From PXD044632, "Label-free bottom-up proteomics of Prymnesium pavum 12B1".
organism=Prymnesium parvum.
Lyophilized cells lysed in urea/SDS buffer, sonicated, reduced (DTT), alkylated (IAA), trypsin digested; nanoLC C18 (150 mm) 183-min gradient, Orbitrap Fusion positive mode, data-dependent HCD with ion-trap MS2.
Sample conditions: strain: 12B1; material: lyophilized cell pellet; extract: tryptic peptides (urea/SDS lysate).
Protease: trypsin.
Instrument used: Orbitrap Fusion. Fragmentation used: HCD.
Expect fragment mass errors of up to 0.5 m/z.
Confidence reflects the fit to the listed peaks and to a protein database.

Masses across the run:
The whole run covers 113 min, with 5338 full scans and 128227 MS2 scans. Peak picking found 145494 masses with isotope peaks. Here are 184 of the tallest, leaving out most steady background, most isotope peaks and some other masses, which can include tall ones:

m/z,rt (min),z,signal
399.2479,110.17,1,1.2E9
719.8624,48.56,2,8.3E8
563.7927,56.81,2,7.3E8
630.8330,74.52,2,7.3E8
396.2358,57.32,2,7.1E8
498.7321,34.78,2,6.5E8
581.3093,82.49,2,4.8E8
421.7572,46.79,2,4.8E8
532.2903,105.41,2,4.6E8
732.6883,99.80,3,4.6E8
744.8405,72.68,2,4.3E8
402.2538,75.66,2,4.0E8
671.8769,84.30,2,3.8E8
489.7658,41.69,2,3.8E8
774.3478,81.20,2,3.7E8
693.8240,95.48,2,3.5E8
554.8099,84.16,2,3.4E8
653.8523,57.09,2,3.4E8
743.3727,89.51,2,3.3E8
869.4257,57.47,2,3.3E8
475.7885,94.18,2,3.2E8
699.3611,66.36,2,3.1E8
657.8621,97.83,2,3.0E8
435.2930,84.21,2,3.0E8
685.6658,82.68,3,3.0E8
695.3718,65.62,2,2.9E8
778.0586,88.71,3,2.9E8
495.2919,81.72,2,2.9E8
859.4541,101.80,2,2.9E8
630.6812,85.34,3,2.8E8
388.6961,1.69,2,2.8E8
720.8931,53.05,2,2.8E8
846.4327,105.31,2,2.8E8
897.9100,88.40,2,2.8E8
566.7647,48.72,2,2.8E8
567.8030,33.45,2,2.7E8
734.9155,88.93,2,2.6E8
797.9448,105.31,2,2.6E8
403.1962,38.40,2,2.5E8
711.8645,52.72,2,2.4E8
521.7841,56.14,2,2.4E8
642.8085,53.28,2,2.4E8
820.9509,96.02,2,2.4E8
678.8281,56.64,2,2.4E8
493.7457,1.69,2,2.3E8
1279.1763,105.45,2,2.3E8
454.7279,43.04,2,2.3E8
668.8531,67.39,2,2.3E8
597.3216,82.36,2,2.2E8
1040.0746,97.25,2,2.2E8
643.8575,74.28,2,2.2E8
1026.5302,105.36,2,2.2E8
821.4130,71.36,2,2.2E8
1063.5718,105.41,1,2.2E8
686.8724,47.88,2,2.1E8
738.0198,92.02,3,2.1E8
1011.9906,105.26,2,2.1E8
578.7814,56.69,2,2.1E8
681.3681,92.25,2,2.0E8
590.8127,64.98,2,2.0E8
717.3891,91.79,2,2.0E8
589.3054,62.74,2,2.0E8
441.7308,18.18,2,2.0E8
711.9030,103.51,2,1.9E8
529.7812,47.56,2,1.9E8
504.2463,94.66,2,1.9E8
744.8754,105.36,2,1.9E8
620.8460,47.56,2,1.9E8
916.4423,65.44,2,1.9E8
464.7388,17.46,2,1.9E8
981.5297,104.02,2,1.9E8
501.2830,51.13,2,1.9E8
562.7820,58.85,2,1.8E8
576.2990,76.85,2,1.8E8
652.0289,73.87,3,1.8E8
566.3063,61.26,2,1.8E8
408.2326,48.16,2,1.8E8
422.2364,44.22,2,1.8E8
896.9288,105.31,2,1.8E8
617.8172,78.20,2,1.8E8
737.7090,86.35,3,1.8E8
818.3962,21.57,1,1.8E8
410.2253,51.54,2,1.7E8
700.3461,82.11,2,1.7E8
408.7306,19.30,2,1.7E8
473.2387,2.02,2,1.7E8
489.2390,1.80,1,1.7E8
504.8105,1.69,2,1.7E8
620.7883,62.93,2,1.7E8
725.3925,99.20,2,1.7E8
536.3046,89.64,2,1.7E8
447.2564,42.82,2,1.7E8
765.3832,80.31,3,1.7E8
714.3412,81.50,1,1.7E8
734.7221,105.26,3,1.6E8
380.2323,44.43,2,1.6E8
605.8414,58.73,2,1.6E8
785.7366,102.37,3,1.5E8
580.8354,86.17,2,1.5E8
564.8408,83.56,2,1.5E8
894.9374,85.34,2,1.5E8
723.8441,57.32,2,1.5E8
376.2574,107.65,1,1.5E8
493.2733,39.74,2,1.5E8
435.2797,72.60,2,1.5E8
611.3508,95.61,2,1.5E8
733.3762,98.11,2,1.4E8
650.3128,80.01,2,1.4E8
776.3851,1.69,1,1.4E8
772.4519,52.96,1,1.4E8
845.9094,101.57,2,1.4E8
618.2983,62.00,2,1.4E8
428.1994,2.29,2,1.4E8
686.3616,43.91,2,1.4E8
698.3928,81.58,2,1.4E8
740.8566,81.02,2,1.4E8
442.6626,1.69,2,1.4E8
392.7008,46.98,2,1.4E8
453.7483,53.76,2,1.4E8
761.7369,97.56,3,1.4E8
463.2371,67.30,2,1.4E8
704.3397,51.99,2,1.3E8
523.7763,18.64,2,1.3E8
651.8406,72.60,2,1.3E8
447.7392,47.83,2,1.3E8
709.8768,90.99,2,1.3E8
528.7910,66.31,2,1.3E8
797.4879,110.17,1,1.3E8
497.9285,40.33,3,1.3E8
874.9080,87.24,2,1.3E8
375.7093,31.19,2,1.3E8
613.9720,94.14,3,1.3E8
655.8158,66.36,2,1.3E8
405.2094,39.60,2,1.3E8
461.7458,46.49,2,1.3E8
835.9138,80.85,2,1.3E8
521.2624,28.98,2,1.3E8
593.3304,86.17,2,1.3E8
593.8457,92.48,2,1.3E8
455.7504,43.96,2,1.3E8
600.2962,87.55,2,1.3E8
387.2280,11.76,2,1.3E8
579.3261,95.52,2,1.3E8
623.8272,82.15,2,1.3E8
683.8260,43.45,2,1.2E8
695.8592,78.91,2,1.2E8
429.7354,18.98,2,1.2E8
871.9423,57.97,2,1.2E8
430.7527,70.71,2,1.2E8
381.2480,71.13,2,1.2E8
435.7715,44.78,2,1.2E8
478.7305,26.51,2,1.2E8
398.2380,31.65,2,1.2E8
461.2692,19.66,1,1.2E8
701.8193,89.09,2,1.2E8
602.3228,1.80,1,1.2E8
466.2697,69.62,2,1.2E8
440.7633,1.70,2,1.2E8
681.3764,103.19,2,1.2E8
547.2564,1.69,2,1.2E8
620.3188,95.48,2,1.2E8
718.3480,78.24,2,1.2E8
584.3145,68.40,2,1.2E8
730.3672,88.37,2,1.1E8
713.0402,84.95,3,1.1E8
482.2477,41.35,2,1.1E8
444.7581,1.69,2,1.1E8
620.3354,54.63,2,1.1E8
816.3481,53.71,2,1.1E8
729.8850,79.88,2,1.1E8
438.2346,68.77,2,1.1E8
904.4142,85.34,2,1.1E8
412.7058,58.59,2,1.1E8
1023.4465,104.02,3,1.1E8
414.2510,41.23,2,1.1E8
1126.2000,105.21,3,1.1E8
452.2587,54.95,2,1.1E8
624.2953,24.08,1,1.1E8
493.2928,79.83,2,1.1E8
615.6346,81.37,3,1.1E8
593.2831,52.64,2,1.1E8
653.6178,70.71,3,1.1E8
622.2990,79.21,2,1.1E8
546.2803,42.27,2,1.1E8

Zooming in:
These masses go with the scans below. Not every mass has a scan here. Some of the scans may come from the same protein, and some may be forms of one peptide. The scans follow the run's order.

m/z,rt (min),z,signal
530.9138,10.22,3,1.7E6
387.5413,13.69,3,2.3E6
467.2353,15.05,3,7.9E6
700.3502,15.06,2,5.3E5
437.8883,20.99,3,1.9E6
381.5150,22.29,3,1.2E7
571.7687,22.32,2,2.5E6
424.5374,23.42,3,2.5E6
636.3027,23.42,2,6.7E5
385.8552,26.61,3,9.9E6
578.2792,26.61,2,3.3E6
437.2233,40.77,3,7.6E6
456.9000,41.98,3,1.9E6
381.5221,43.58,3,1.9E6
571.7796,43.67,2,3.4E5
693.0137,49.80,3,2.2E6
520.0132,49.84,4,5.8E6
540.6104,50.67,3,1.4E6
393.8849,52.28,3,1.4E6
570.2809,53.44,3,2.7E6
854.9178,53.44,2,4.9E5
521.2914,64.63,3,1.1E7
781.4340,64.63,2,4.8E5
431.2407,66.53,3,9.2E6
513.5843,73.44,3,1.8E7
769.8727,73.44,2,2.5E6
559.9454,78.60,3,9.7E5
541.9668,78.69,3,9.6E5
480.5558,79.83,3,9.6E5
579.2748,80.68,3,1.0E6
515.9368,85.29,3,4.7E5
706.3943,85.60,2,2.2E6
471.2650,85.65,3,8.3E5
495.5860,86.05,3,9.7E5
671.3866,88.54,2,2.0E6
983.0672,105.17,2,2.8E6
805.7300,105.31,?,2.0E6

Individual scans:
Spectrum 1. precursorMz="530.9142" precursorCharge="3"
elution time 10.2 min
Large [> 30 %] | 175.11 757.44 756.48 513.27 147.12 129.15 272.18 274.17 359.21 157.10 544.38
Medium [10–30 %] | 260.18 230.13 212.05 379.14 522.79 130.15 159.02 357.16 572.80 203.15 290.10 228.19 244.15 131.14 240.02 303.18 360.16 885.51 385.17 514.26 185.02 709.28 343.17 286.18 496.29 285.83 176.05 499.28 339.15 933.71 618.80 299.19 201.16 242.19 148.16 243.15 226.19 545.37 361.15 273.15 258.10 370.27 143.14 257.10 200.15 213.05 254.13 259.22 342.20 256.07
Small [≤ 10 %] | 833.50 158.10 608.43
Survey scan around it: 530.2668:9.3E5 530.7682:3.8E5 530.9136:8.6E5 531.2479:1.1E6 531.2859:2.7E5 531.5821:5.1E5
Call: SSDSASATQPDGKPSR 98%
From: Uncharacterized protein (AB1Y20_016079, A0AB34JW72)
Peak assignments: a2 = 147.12; y1-H2O or b2-H2O = 157.10; y1 or b2 = 175.11; y2-H2O or y4 2+ = 244.15; b3 = 290.10; y3-NH3 = 342.20; y3 = 359.21; y3 13C = 360.16; y5 = 544.38; y5 13C = 545.37; y7 = 756.48

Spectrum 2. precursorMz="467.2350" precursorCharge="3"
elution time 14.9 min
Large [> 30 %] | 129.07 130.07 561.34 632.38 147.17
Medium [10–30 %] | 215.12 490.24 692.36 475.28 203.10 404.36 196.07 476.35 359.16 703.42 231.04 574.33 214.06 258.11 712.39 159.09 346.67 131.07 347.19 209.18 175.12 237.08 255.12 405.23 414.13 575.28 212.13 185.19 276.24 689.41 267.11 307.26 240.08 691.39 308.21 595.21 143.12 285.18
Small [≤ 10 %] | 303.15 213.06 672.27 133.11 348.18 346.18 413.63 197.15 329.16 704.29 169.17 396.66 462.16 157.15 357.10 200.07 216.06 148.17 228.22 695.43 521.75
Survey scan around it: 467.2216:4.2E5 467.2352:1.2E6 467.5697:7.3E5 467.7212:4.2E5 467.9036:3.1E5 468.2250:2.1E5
Call: KTEC[+57.0215]GIHVAGAEK 99%
From: Thioredoxin domain-containing protein (AB1Y20_000819, A0AB34K6I6)
Peak assignments: y1-H2O = 129.07; y1 = 147.17; b2-H2O = 212.13; y2 = 276.24; y3-H2O = 329.16; y3 = 347.19; b3 = 359.16; b7 2+ = 413.63; y5 = 475.28; y10 2+ = 521.75; y6 = 574.33; b6 = 689.41

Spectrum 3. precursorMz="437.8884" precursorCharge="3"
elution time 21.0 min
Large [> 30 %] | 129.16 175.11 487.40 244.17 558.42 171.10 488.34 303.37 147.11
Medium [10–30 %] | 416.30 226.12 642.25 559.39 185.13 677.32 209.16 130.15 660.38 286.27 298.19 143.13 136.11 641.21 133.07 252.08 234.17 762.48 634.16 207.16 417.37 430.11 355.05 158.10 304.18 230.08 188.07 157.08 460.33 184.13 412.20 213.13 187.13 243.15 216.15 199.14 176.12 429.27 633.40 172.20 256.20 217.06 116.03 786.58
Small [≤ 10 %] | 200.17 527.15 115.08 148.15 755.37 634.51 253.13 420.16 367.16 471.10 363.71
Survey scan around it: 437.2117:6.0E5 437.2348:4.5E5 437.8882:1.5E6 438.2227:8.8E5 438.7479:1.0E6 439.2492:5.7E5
Call: DNC[+57.0215]HNIAAIKR 98%
From: Uncharacterized protein (AB1Y20_001335, A0AB34K7X1)
Peak assignments: y1-H2O = 157.08; y1-NH3 = 158.10; y1 = 175.11; b2 = 230.08; y4 2+ = 244.17; y2 = 303.37; y3 = 416.30; y4 = 487.40; b4 = 527.15; y5 = 558.42; b5 = 641.21

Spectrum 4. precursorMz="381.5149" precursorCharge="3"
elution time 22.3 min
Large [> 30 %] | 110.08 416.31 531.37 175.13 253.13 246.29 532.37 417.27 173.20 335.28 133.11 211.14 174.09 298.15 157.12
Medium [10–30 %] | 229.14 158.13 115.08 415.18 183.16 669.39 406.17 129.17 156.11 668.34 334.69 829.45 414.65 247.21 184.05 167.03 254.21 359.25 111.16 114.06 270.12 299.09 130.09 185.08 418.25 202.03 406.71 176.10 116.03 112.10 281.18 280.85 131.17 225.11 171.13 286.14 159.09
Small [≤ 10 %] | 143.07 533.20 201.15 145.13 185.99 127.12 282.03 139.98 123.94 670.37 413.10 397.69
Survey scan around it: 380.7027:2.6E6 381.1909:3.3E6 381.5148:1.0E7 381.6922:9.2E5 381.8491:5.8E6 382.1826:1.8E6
Call: NSLC[+57.0215]HDGLAR 99%
From: 40S ribosomal protein S12 (AB1Y20_003893, A0AB34J5X5)
Peak assignments: imm(H) = 110.08; y1-H2O = 157.12; y1 = 175.13; b2 = 202.03; y2-NH3 = 229.14; y2 = 246.29; y6 2+ = 334.69; y3 = 359.25; y7 2+ = 414.65; y4 = 416.31; y5 = 531.37; y6 = 668.34

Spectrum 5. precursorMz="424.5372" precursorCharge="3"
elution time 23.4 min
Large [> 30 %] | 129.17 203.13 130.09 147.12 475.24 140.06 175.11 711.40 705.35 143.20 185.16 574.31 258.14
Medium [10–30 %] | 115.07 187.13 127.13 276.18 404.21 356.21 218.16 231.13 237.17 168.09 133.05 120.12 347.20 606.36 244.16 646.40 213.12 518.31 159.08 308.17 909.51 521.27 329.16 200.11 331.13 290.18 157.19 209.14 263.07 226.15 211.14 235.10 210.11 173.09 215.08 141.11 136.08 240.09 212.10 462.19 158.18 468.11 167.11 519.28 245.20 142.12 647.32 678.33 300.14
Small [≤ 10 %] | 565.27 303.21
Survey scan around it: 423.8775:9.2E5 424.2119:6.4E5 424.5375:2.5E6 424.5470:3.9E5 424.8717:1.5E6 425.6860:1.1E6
Compared with scan 2, the neutral mass is about 128.09 Da lighter. Recurring here: scan 2's y1, y2, y3, y5, y6 and y10 2+. Moved by the same mass: that scan's b3 to 231.13 (b2 here).
Call: TEC[+57.0215]GIHVAGAEK 99%
From: Thioredoxin domain-containing protein (AB1Y20_000819, A0AB34K6I6)
Peak assignments: y1-H2O = 129.17; y1 = 147.12; a2 = 203.13; b2-H2O = 213.12; b2 = 231.13; y2-H2O = 258.14; y2 = 276.18; y3-H2O = 329.16; y3 = 347.20; y7 2+ = 356.21; y4 = 404.21; y5 = 475.24; y10 2+ = 521.27; y6 = 574.31; y7 = 711.40

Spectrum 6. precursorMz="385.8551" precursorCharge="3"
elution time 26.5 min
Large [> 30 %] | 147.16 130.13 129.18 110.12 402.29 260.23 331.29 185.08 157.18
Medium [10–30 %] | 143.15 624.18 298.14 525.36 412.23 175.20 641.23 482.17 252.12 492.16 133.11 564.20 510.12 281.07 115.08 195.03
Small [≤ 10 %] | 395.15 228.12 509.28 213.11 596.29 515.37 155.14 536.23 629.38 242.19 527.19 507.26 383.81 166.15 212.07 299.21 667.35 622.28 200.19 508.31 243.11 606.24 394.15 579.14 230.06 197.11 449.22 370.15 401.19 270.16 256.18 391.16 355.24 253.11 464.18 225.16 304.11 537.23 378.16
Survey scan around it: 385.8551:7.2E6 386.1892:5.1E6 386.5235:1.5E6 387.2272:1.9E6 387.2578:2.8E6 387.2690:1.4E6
Relative to scan 3, the neutral mass is about 156.10 Da lighter. Recurring here: that scan's b2, b4 and b5. Shifted by that mass, divided by the ion's charge: that scan's y2 to 147.16 (y1 here), y3 to 260.23 (y2 here), y4 to 331.29 (y3 here), y4 2+ to 166.15 (y3 2+ here), y5 to 402.29 (y4 here).
Call: DNC[+57.0215]HNIAAIK 99%
From: Uncharacterized protein (AB1Y20_001335, A0AB34K7X1)
Peak assignments: imm(H) = 110.12; y1-H2O = 129.18; y1-NH3 = 130.13; y1 = 147.16; y3 2+ = 166.15; b2-H2O = 212.07; b2-NH3 = 213.11; b2 = 230.06; y2-H2O = 242.19; y2 = 260.23; y3 = 331.29; y7 2+ = 383.81; y4 = 402.29; b4-NH3 = 510.12; y5 = 515.37; b4 = 527.19; y6 = 629.38; b5 = 641.23

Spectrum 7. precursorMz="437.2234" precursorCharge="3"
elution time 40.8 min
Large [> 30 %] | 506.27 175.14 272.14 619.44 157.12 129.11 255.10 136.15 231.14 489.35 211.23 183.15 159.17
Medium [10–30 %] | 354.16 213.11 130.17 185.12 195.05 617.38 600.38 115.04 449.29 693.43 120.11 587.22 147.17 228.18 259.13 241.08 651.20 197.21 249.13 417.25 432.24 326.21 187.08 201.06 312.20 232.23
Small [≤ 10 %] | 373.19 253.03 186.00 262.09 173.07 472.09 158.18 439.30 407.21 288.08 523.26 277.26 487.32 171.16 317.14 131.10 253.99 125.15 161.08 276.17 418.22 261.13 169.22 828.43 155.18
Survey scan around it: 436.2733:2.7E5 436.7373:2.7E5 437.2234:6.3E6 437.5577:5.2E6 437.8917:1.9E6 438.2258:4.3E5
Call: unknown

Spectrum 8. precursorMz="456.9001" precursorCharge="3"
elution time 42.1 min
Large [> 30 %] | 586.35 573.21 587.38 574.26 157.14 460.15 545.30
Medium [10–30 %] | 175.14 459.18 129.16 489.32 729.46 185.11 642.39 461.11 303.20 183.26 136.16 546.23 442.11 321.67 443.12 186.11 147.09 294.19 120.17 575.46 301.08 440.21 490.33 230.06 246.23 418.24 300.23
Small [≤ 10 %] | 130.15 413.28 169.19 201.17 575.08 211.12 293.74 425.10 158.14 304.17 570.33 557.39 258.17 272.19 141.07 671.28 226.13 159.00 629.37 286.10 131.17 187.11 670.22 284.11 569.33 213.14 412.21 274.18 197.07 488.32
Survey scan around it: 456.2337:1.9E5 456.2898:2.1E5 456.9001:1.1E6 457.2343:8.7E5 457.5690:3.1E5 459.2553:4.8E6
Call: M[+15.9949]AAVPTAASPSPPR 25%; DALASARDEHKR 25%; other 50%
More than one peptide fits the precursor and some of the fragments.
From: Uncharacterized protein (AB1Y20_009175, A0AB34K3R4), if the peptide is right
Peak assignments for the first candidate: a1 = 120.17; y1-H2O = 157.14; y1 = 175.14; b2-H2O = 201.17; b6-H2O = 569.33; b8 = 729.46

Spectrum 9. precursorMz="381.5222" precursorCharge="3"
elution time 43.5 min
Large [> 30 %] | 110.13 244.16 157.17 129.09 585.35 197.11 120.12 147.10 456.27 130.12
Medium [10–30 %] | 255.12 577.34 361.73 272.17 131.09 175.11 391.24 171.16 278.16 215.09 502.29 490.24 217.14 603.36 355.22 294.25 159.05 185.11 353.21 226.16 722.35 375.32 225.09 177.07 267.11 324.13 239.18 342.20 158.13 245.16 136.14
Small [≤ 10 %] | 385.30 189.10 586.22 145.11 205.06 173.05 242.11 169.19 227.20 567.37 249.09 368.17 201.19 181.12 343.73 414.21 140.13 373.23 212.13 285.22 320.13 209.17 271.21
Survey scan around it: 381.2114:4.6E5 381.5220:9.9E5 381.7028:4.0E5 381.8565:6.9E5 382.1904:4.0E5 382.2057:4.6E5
Call: TDGFHEALPR 99%
From: Uncharacterized protein (AB1Y20_003584, A0AB34J7M4)
Peak assignments: imm(H) = 110.13; imm(F) = 120.12; y1-H2O = 157.17; y1 = 175.11; a2 = 189.10; b2 = 217.14; y2-NH3 = 255.12; y2 = 272.17; y6 2+ = 361.73; y3-NH3 = 368.17; y3 = 385.30; y4 = 456.27; y5-H2O = 567.37; y5 = 585.35; y5 13C = 586.22; y6 = 722.35

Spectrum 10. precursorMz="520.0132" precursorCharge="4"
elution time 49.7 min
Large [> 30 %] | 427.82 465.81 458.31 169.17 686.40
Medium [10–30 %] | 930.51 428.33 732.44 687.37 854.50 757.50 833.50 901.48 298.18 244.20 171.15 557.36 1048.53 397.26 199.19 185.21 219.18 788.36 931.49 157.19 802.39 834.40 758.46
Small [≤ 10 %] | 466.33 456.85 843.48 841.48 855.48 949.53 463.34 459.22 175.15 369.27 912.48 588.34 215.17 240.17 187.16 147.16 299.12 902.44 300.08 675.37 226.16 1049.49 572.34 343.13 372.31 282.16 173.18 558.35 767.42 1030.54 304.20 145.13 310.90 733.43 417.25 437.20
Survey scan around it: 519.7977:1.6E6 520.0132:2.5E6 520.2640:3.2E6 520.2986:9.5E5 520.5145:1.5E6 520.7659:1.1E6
Call: VDDKTDGGLFVPTGSSEKPK 99%
From: 20 kDa chaperonin, chloroplastic (AB1Y20_011501, A0AB34IG45)
Peak assignments: y1 = 147.16; a2 = 187.16; b2 = 215.17; y2-H2O = 226.16; y2 = 244.20; y3 = 372.31; y8 2+ = 417.25; b4 = 458.31; b4 13C = 459.22; y9 2+ = 465.81; y5 = 588.34; y6 = 675.37; y7 = 732.44; y7 13C = 733.43; b8 = 788.36; y8 = 833.50; y8 13C = 834.40; b9 = 901.48; b9 13C = 902.44; y9-H2O = 912.48; y9 = 930.51; y9 13C = 931.49; b10-H2O = 1030.54; b10 = 1048.53; b10 13C = 1049.49

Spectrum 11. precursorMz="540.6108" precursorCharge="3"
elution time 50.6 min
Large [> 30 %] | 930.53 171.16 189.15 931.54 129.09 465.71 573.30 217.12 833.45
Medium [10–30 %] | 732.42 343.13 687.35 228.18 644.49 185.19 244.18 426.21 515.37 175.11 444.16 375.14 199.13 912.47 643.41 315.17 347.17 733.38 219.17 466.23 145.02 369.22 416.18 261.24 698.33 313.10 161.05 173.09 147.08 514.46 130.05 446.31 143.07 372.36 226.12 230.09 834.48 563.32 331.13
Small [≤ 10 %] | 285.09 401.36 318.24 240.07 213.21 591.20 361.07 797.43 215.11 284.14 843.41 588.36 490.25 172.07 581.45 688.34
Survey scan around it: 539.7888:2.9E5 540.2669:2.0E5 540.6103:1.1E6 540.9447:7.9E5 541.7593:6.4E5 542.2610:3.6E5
Against scan 10, this peptide measures about 457.21 Da lighter. Shared peaks include scan 10's y1, y2, y3, y5, y7, y8, y9 and y9 2+. Shifted by that mass: scan 10's b8 to 331.13 (b4 here), b9 to 444.16 (b5 here), b10 to 591.20 (b6 here).
Call: TDGGLFVPTGSSEKPK 99%
From: 20 kDa chaperonin, chloroplastic (AB1Y20_011501, A0AB34IG45)
Peak assignments: y1-H2O = 129.09; y1 = 147.08; a2 = 189.15; b2-H2O = 199.13; b2 = 217.12; y2 = 244.18; b4-H2O = 313.10; b4 = 331.13; y3 = 372.36; b5-H2O = 426.21; b5 = 444.16; y9 2+ = 465.71; y10 2+ = 515.37; a6 = 563.32; b6-H2O = 573.30; y5 = 588.36; b6 = 591.20; y7 = 732.42; y7 13C = 733.38; y8 = 833.45; y8 13C = 834.48; y9 = 930.53; y9 13C = 931.54

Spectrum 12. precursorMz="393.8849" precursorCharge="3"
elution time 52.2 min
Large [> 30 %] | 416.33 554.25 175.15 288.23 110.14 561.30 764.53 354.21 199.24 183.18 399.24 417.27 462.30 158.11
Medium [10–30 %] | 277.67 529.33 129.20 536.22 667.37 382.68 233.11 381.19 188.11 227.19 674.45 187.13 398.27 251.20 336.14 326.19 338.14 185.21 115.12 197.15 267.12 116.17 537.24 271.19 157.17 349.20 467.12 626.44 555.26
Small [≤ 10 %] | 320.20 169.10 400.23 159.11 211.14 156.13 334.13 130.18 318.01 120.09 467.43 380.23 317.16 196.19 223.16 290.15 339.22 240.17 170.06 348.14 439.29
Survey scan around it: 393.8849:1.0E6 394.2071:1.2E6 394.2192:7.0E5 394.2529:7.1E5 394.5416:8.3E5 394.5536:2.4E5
Call: SEHLSPLQLR 99%
From: 3-beta hydroxysteroid dehydrogenase/isomerase domain-containing protein (AB1Y20_007905, A0AB34IUT4)
Peak assignments: imm(H) = 110.14; y1-H2O = 157.17; y1-NH3 = 158.11; y1 = 175.15; y2-NH3 = 271.19; b5 2+ = 277.67; y2 = 288.23; b6-H2O 2+ = 317.16; a3 or b6 2+ = 326.19; b3-H2O = 336.14; b3 = 354.21; b7 2+ = 382.68; y3-H2O = 398.27; y3-NH3 = 399.24; y3-NH3 13C = 400.23; y3 = 416.33; y3 13C = 417.27; a4 = 439.29; b4 = 467.43; y4 = 529.33; b5 = 554.25; b5 13C = 555.26; y5 = 626.44; b7 = 764.53

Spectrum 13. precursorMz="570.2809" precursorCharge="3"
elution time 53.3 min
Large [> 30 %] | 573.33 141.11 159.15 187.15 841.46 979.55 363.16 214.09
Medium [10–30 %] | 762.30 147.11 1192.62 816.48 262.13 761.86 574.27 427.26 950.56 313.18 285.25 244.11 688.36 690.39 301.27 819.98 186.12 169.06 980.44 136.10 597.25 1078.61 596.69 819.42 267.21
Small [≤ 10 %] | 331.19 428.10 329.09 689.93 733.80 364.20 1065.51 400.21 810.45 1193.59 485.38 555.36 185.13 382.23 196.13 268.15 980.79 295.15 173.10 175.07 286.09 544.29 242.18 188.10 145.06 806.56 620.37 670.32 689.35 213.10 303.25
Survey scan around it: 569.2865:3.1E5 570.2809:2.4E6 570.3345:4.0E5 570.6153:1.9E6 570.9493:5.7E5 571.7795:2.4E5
Call: ADGSSVNVYKDPITDK 99%
From: Nicotinamide phosphoribosyltransferase (AB1Y20_012636, A0AB34IL64)
Peak assignments: imm(Y) = 136.10; y1 = 147.11; a2 = 159.15; b2-H2O = 169.06; b2 = 187.15; b3 = 244.11; y2 = 262.13; b4-H2O = 313.18; b4 = 331.19; y3 = 363.16; y3 13C = 364.20; y5-H2O = 555.36; y5 = 573.33; y5 13C = 574.27; y10 2+ = 597.25; y6-H2O = 670.32; y6 = 688.36; y6 13C = 689.35; y12 2+ = 689.93; y13 2+ = 733.80; y14 2+ = 762.30; y15-H2O 2+ = 810.45; y7 = 816.48; y15 2+ = 819.42; y8 = 979.55; y8 13C = 980.44; y9 = 1078.61; y10 = 1192.62; y10 13C = 1193.59

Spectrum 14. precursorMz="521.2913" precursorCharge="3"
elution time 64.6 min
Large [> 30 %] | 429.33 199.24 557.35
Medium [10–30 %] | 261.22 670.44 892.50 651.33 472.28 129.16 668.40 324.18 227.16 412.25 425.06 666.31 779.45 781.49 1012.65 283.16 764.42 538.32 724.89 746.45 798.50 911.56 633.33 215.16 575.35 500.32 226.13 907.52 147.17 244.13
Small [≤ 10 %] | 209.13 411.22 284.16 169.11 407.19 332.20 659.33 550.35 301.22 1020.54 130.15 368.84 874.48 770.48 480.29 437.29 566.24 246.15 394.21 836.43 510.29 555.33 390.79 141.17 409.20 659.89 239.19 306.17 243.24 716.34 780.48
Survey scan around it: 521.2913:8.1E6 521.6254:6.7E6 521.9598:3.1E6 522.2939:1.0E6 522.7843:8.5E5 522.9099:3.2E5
Call: LLDAHTIQIGAPANK 99%
From: Glutathione-disulfide reductase (AB1Y20_006592, A0AB34J089)
Peak assignments: y1-H2O = 129.16; y1 = 147.17; a2 = 199.24; b2-H2O = 209.13; y4 2+ = 215.16; b2 = 227.16; y2-H2O = 243.24; y2-NH3 = 244.13; y2 = 261.22; b3-H2O = 324.18; y3 = 332.20; y4-NH3 = 412.25; y4 = 429.33; y5 = 500.32; b5 = 550.35; y6 = 557.35; y11 2+ = 575.35; b6-H2O = 633.33; b6 or b13 2+ = 651.33; y13 2+ = 668.40; y7 = 670.44; y14 2+ = 724.89; b7-H2O = 746.45; b7 = 764.42; y8-NH3 = 781.49; y8 = 798.50; b8-H2O = 874.48; b8 = 892.50; y9 = 911.56; y10 = 1012.65

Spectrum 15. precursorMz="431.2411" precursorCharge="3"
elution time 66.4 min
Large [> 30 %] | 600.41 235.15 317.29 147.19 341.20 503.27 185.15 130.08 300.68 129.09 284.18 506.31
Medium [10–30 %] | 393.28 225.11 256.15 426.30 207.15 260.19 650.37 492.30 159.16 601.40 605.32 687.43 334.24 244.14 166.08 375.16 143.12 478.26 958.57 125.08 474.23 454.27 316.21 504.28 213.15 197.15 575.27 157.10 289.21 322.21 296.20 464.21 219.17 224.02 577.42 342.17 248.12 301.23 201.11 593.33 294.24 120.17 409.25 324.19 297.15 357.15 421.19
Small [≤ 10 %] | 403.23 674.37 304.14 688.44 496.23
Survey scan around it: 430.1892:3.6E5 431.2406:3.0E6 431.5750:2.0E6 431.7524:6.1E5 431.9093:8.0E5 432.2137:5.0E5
Call: VPHSALSPWGIK 99%
From: Beta-mannosidase (AB1Y20_002915, A0AB34JBR4)
Peak assignments: y1-H2O = 129.09; y1 = 147.19; imm(W) = 159.16; b2 = 197.15; y2 = 260.19; b6-H2O 2+ = 294.24; y5 2+ = 300.68; b3-H2O = 316.21; y3 = 317.29; b3 = 334.24; a4 = 393.28; b4-H2O = 403.23; b4 = 421.19; b5 = 492.30; y4 = 503.27; y4 13C = 504.28; y5 = 600.41; y5 13C = 601.40; b6 = 605.32; b7-H2O = 674.37; y6 = 687.43; y6 13C = 688.44; y9 = 958.57

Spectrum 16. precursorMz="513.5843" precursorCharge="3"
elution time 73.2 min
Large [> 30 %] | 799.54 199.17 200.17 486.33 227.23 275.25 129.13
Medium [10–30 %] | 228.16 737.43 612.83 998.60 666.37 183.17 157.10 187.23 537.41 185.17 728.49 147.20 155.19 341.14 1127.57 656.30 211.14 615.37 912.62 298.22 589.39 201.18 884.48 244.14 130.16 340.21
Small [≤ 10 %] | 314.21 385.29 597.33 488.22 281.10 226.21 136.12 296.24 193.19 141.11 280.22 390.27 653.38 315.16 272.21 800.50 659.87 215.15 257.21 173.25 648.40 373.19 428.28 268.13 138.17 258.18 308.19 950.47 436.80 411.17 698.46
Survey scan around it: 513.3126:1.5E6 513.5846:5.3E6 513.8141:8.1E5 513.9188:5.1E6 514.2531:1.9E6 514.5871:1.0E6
Call: NLSPENFAEFDKK 99%
From: Thioredoxin domain-containing protein (AB1Y20_000819, A0AB34K6I6)
Peak assignments: y1-H2O = 129.13; y2 2+ = 138.17; y1 = 147.20; b2-NH3 = 211.14; y2-H2O = 257.21; y2 = 275.25; b3-NH3 = 298.22; y3-NH3 = 373.19; y3 = 390.27; b8-H2O 2+ = 428.28; y4 = 537.41; y10 2+ = 612.83; y5-H2O = 648.40; y11 2+ = 656.30; y5 = 666.37; y6 = 737.43; y7 = 884.48; y8 = 998.60; y9 = 1127.57

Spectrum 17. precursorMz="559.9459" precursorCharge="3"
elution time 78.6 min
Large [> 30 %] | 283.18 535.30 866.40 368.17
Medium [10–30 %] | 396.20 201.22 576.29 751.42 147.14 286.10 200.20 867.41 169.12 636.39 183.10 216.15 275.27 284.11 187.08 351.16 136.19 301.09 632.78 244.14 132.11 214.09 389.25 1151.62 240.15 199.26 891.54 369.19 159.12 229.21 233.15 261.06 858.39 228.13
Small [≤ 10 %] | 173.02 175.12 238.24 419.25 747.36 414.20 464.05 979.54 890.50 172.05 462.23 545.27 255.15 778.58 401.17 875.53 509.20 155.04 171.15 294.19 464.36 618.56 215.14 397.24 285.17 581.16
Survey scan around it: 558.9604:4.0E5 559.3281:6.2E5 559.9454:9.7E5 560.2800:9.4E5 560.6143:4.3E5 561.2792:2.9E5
Call: EGNLLGDLDDTPYKK 99%
From: VPS10 domain-containing protein (AB1Y20_009167, A0AB34K329)
Peak assignments: imm(Y) = 136.19; y1 = 147.14; a2 = 159.12; b2-H2O = 169.12; b2 = 187.08; y2 = 275.27; b3-H2O = 283.18; b3 = 301.09; b4-H2O = 396.20; b4 = 414.20; b9 2+ = 464.36; b5-H2O = 509.20; y4 = 535.30; y10 2+ = 576.29; y11 2+ = 632.78; y5 = 636.39; y6 = 751.42; y7 = 866.40; y7 13C = 867.41; y8 = 979.54; y10 = 1151.62

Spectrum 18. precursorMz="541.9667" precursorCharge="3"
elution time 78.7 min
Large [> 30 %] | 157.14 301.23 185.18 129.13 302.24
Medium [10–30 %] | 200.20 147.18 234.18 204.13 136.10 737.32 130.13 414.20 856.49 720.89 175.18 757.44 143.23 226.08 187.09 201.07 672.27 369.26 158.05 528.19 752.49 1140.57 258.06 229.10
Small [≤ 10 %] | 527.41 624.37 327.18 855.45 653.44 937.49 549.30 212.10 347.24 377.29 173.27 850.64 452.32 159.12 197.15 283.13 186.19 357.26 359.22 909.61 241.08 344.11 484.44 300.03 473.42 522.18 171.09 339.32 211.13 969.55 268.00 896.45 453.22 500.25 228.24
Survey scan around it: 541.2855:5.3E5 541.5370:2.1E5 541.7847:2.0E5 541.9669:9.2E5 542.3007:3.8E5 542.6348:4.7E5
Call: ALDDLKDTPQLLPGK 99%
From: protein disulfide-isomerase (AB1Y20_015103, A0AB34K0D5)
Peak assignments: y1-H2O = 129.13; y1 = 147.18; a2 = 157.14; b2 = 185.18; y2-NH3 = 187.09; y2 = 204.13; b3 = 300.03; y3 = 301.23; y4 = 414.20; a5 = 500.25; y5 = 527.41; b5 = 528.19; b10 2+ or y10 2+ = 549.30; b12-H2O 2+ = 653.44; y13 2+ = 720.89; y7 = 752.49; b8-NH3 = 855.45; b9 = 969.55

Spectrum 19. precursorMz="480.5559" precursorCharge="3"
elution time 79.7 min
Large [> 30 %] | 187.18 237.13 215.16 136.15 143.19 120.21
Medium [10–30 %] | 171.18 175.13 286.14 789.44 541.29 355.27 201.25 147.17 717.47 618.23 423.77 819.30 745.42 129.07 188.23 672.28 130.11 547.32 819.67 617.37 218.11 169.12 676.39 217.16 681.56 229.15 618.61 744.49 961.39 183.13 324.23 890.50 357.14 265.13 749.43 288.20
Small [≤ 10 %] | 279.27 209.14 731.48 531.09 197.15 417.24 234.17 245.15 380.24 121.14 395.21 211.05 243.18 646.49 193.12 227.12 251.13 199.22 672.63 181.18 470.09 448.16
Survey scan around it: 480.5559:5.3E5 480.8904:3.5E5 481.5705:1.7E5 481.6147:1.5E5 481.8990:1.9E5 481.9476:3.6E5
Call: TYDVAAFMADHAK 99%
From: Uncharacterized protein (AB1Y20_001598, A0AB34K876)
Peak assignments: imm(F) = 120.21; imm(Y) = 136.15; y1 = 147.17; y2 = 218.11; a2 = 237.13; b2 = 265.13; y3 = 355.27; b3 = 380.24; y4 = 470.09; y10 2+ = 531.09; y5 = 541.29; y6 = 672.28; y8 = 890.50; y9 = 961.39

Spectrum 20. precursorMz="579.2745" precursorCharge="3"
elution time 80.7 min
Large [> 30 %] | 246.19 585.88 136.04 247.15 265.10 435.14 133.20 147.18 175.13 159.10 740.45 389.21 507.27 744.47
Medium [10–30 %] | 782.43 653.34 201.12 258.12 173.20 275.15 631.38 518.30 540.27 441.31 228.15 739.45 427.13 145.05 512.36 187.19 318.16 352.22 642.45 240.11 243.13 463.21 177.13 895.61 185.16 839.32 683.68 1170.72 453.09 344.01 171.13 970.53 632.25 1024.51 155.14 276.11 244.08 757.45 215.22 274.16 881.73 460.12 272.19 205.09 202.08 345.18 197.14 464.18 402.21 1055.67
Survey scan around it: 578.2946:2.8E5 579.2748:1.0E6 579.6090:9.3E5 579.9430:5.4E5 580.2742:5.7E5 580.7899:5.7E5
Call: EYC[+57.0215]ISSDHILELEK 99%
From: Glutathione-disulfide reductase (AB1Y20_006592, A0AB34J089)
Peak assignments: imm(Y) = 136.04; y1 = 147.18; a2 = 265.10; b2-H2O = 275.15; y3 = 389.21; b3-H2O = 435.14; y7 2+ = 441.31; b3 = 453.09; y4 = 518.30; y10 2+ = 585.88; y5 = 631.38; y11 2+ = 642.45; b5 = 653.34; b6 = 740.45; y6 = 744.47; y10 = 1170.72

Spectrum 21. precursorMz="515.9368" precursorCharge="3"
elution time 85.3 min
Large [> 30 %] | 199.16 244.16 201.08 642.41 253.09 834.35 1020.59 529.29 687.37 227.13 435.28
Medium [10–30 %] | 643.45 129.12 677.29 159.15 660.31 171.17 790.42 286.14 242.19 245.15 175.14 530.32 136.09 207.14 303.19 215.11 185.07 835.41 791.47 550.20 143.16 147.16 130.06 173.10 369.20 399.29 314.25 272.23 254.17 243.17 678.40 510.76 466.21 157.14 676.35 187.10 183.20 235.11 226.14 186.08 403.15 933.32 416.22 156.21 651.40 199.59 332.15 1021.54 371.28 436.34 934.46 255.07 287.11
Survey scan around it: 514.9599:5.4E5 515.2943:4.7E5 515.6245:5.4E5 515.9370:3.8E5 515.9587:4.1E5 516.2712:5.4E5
Call: LLEAVSVFHDYPR 99%
From: Uncharacterized protein (AB1Y20_001598, A0AB34K876)
Peak assignments: imm(Y) = 136.09; y1-H2O = 157.14; y1 = 175.14; a2 = 199.16; b2 = 227.13; y2 = 272.23; a4 = 399.29; y3 = 435.28; y3 13C = 436.34; y8 2+ = 510.76; y4 = 550.20; y11 2+ = 660.31; y5 = 687.37; y6 = 834.35; y6 13C = 835.41; y8 = 1020.59; y8 13C = 1021.54

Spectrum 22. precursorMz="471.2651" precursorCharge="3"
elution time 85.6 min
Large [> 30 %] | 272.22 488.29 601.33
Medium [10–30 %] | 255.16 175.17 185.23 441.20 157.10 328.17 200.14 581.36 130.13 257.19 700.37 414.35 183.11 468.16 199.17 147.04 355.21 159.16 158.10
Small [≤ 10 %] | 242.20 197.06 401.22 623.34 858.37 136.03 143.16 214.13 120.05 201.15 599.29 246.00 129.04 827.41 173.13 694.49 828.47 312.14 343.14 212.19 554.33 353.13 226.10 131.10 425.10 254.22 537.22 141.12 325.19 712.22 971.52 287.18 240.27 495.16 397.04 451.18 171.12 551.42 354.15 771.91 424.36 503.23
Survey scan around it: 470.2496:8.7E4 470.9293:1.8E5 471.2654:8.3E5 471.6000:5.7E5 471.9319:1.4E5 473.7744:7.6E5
Call: AQQLISAVLSEPR 99%
From: K Homology domain-containing protein (AB1Y20_010842, A0AB34IPN5)
Peak assignments: y1-H2O = 157.10; y1 = 175.17; b2-NH3 = 183.11; b2 = 200.14; y2-H2O = 254.22; y2-NH3 = 255.16; y2 = 272.22; b6-H2O 2+ = 312.14; b3 = 328.17; y3 = 401.22; b4 = 441.20; y4 = 488.29; b5 = 554.33; y5 = 601.33; b6-H2O = 623.34; b7-H2O = 694.49; y6 = 700.37; y8 = 858.37; y9 = 971.52

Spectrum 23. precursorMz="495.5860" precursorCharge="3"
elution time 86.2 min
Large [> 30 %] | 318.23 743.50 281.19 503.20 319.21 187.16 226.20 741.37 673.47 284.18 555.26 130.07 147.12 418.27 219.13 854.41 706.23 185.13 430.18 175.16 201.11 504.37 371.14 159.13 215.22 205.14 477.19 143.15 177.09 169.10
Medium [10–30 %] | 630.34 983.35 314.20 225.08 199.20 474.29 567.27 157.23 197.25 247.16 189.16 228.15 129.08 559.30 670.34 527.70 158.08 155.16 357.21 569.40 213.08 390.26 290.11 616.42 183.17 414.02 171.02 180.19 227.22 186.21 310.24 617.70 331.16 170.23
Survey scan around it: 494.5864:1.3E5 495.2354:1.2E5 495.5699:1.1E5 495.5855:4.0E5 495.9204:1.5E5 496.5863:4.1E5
Call: M[+15.9949]GILAELADHVGSR 99%
From: ACT domain-containing protein (AB1Y20_002612, A0AB34J9J7)
Peak assignments: y1-H2O = 157.23; y1 = 175.16; a2 = 177.09; b2 = 205.14; a3 = 290.11; b3 = 318.23; y3 = 319.21; y7 2+ = 371.14; y4 = 418.27; a5 = 474.29; y10 2+ = 527.70; y5 = 555.26; y6 = 670.34; y7 = 741.37; y8 = 854.41

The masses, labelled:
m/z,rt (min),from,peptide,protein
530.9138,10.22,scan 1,SSDSASATQPDGKPSR,Uncharacterized protein (A0AB34JW72)
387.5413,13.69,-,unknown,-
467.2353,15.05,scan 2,KTEC[+57.0215]GIHVAGAEK,Thioredoxin domain-containing protein (A0AB34K6I6)
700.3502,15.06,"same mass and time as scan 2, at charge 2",KTEC[+57.0215]GIHVAGAEK,Thioredoxin domain-containing protein (A0AB34K6I6)
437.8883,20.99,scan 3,DNC[+57.0215]HNIAAIKR,Uncharacterized protein (A0AB34K7X1)
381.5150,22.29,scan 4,NSLC[+57.0215]HDGLAR,40S ribosomal protein S12 (A0AB34J5X5)
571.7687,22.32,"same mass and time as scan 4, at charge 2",NSLC[+57.0215]HDGLAR,40S ribosomal protein S12 (A0AB34J5X5)
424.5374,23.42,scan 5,TEC[+57.0215]GIHVAGAEK,Thioredoxin domain-containing protein (A0AB34K6I6)
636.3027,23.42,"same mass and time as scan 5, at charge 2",TEC[+57.0215]GIHVAGAEK,Thioredoxin domain-containing protein (A0AB34K6I6)
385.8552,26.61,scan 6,DNC[+57.0215]HNIAAIK,Uncharacterized protein (A0AB34K7X1)
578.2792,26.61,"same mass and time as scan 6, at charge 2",DNC[+57.0215]HNIAAIK,Uncharacterized protein (A0AB34K7X1)
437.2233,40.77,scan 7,unknown,-
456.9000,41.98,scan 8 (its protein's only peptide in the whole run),M[+15.9949]AAVPTAASPSPPR (only a guess),"Uncharacterized protein (A0AB34K3R4), if the peptide is right (rests on one peptide)"
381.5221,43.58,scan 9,TDGFHEALPR,Uncharacterized protein (A0AB34J7M4)
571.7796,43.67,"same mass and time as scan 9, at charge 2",TDGFHEALPR,Uncharacterized protein (A0AB34J7M4)
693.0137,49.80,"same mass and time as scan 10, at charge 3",VDDKTDGGLFVPTGSSEKPK,"20 kDa chaperonin, chloroplastic (A0AB34IG45)"
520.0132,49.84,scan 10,VDDKTDGGLFVPTGSSEKPK,"20 kDa chaperonin, chloroplastic (A0AB34IG45)"
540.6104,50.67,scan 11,TDGGLFVPTGSSEKPK,"20 kDa chaperonin, chloroplastic (A0AB34IG45)"
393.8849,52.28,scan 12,SEHLSPLQLR,3-beta hydroxysteroid dehydrogenase/isomerase domain-containing protein (A0AB34IUT4)
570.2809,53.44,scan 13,ADGSSVNVYKDPITDK,Nicotinamide phosphoribosyltransferase (A0AB34IL64)
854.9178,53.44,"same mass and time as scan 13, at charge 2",ADGSSVNVYKDPITDK,Nicotinamide phosphoribosyltransferase (A0AB34IL64)
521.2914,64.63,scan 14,LLDAHTIQIGAPANK,Glutathione-disulfide reductase (A0AB34J089)
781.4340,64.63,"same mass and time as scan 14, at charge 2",LLDAHTIQIGAPANK,Glutathione-disulfide reductase (A0AB34J089)
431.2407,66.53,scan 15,VPHSALSPWGIK,Beta-mannosidase (A0AB34JBR4)
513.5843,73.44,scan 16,NLSPENFAEFDKK,Thioredoxin domain-containing protein (A0AB34K6I6)
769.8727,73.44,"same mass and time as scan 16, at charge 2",NLSPENFAEFDKK,Thioredoxin domain-containing protein (A0AB34K6I6)
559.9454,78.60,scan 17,EGNLLGDLDDTPYKK,VPS10 domain-containing protein (A0AB34K329)
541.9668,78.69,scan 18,ALDDLKDTPQLLPGK,protein disulfide-isomerase (A0AB34K0D5)
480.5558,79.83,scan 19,TYDVAAFMADHAK,Uncharacterized protein (A0AB34K876)
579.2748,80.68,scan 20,EYC[+57.0215]ISSDHILELEK,Glutathione-disulfide reductase (A0AB34J089)
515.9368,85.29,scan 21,LLEAVSVFHDYPR,Uncharacterized protein (A0AB34K876)
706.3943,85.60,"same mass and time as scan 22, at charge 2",AQQLISAVLSEPR,K Homology domain-containing protein (A0AB34IPN5)
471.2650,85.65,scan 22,AQQLISAVLSEPR,K Homology domain-containing protein (A0AB34IPN5)
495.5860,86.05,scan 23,M[+15.9949]GILAELADHVGSR,ACT domain-containing protein (A0AB34J9J7)
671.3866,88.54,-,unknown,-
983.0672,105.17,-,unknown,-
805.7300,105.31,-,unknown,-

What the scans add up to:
- Scans 2, 5 and 16: 3 peptides of Thioredoxin domain-containing protein (AB1Y20_000819, A0AB34K6I6). These scans cover residues 148-160 and 318-330 of its 448 residues.
- Scans 3 and 6: 2 peptides of Uncharacterized protein (AB1Y20_001335, A0AB34K7X1). These scans cover residues 187-197 of its 237 residues.
- Scans 10 and 11: 2 peptides of 20 kDa chaperonin, chloroplastic (AB1Y20_011501, A0AB34IG45). These scans cover residues 76-95 of its 256 residues.
- Scans 14 and 20: 2 peptides of Glutathione-disulfide reductase (AB1Y20_006592, A0AB34J089). These scans cover residues 137-151 and 175-188 of its 498 residues.
- Scans 19 and 21: 2 peptides of Uncharacterized protein (AB1Y20_001598, A0AB34K876). These scans cover residues 802-814 and 1676-1688 of its 4575 residues.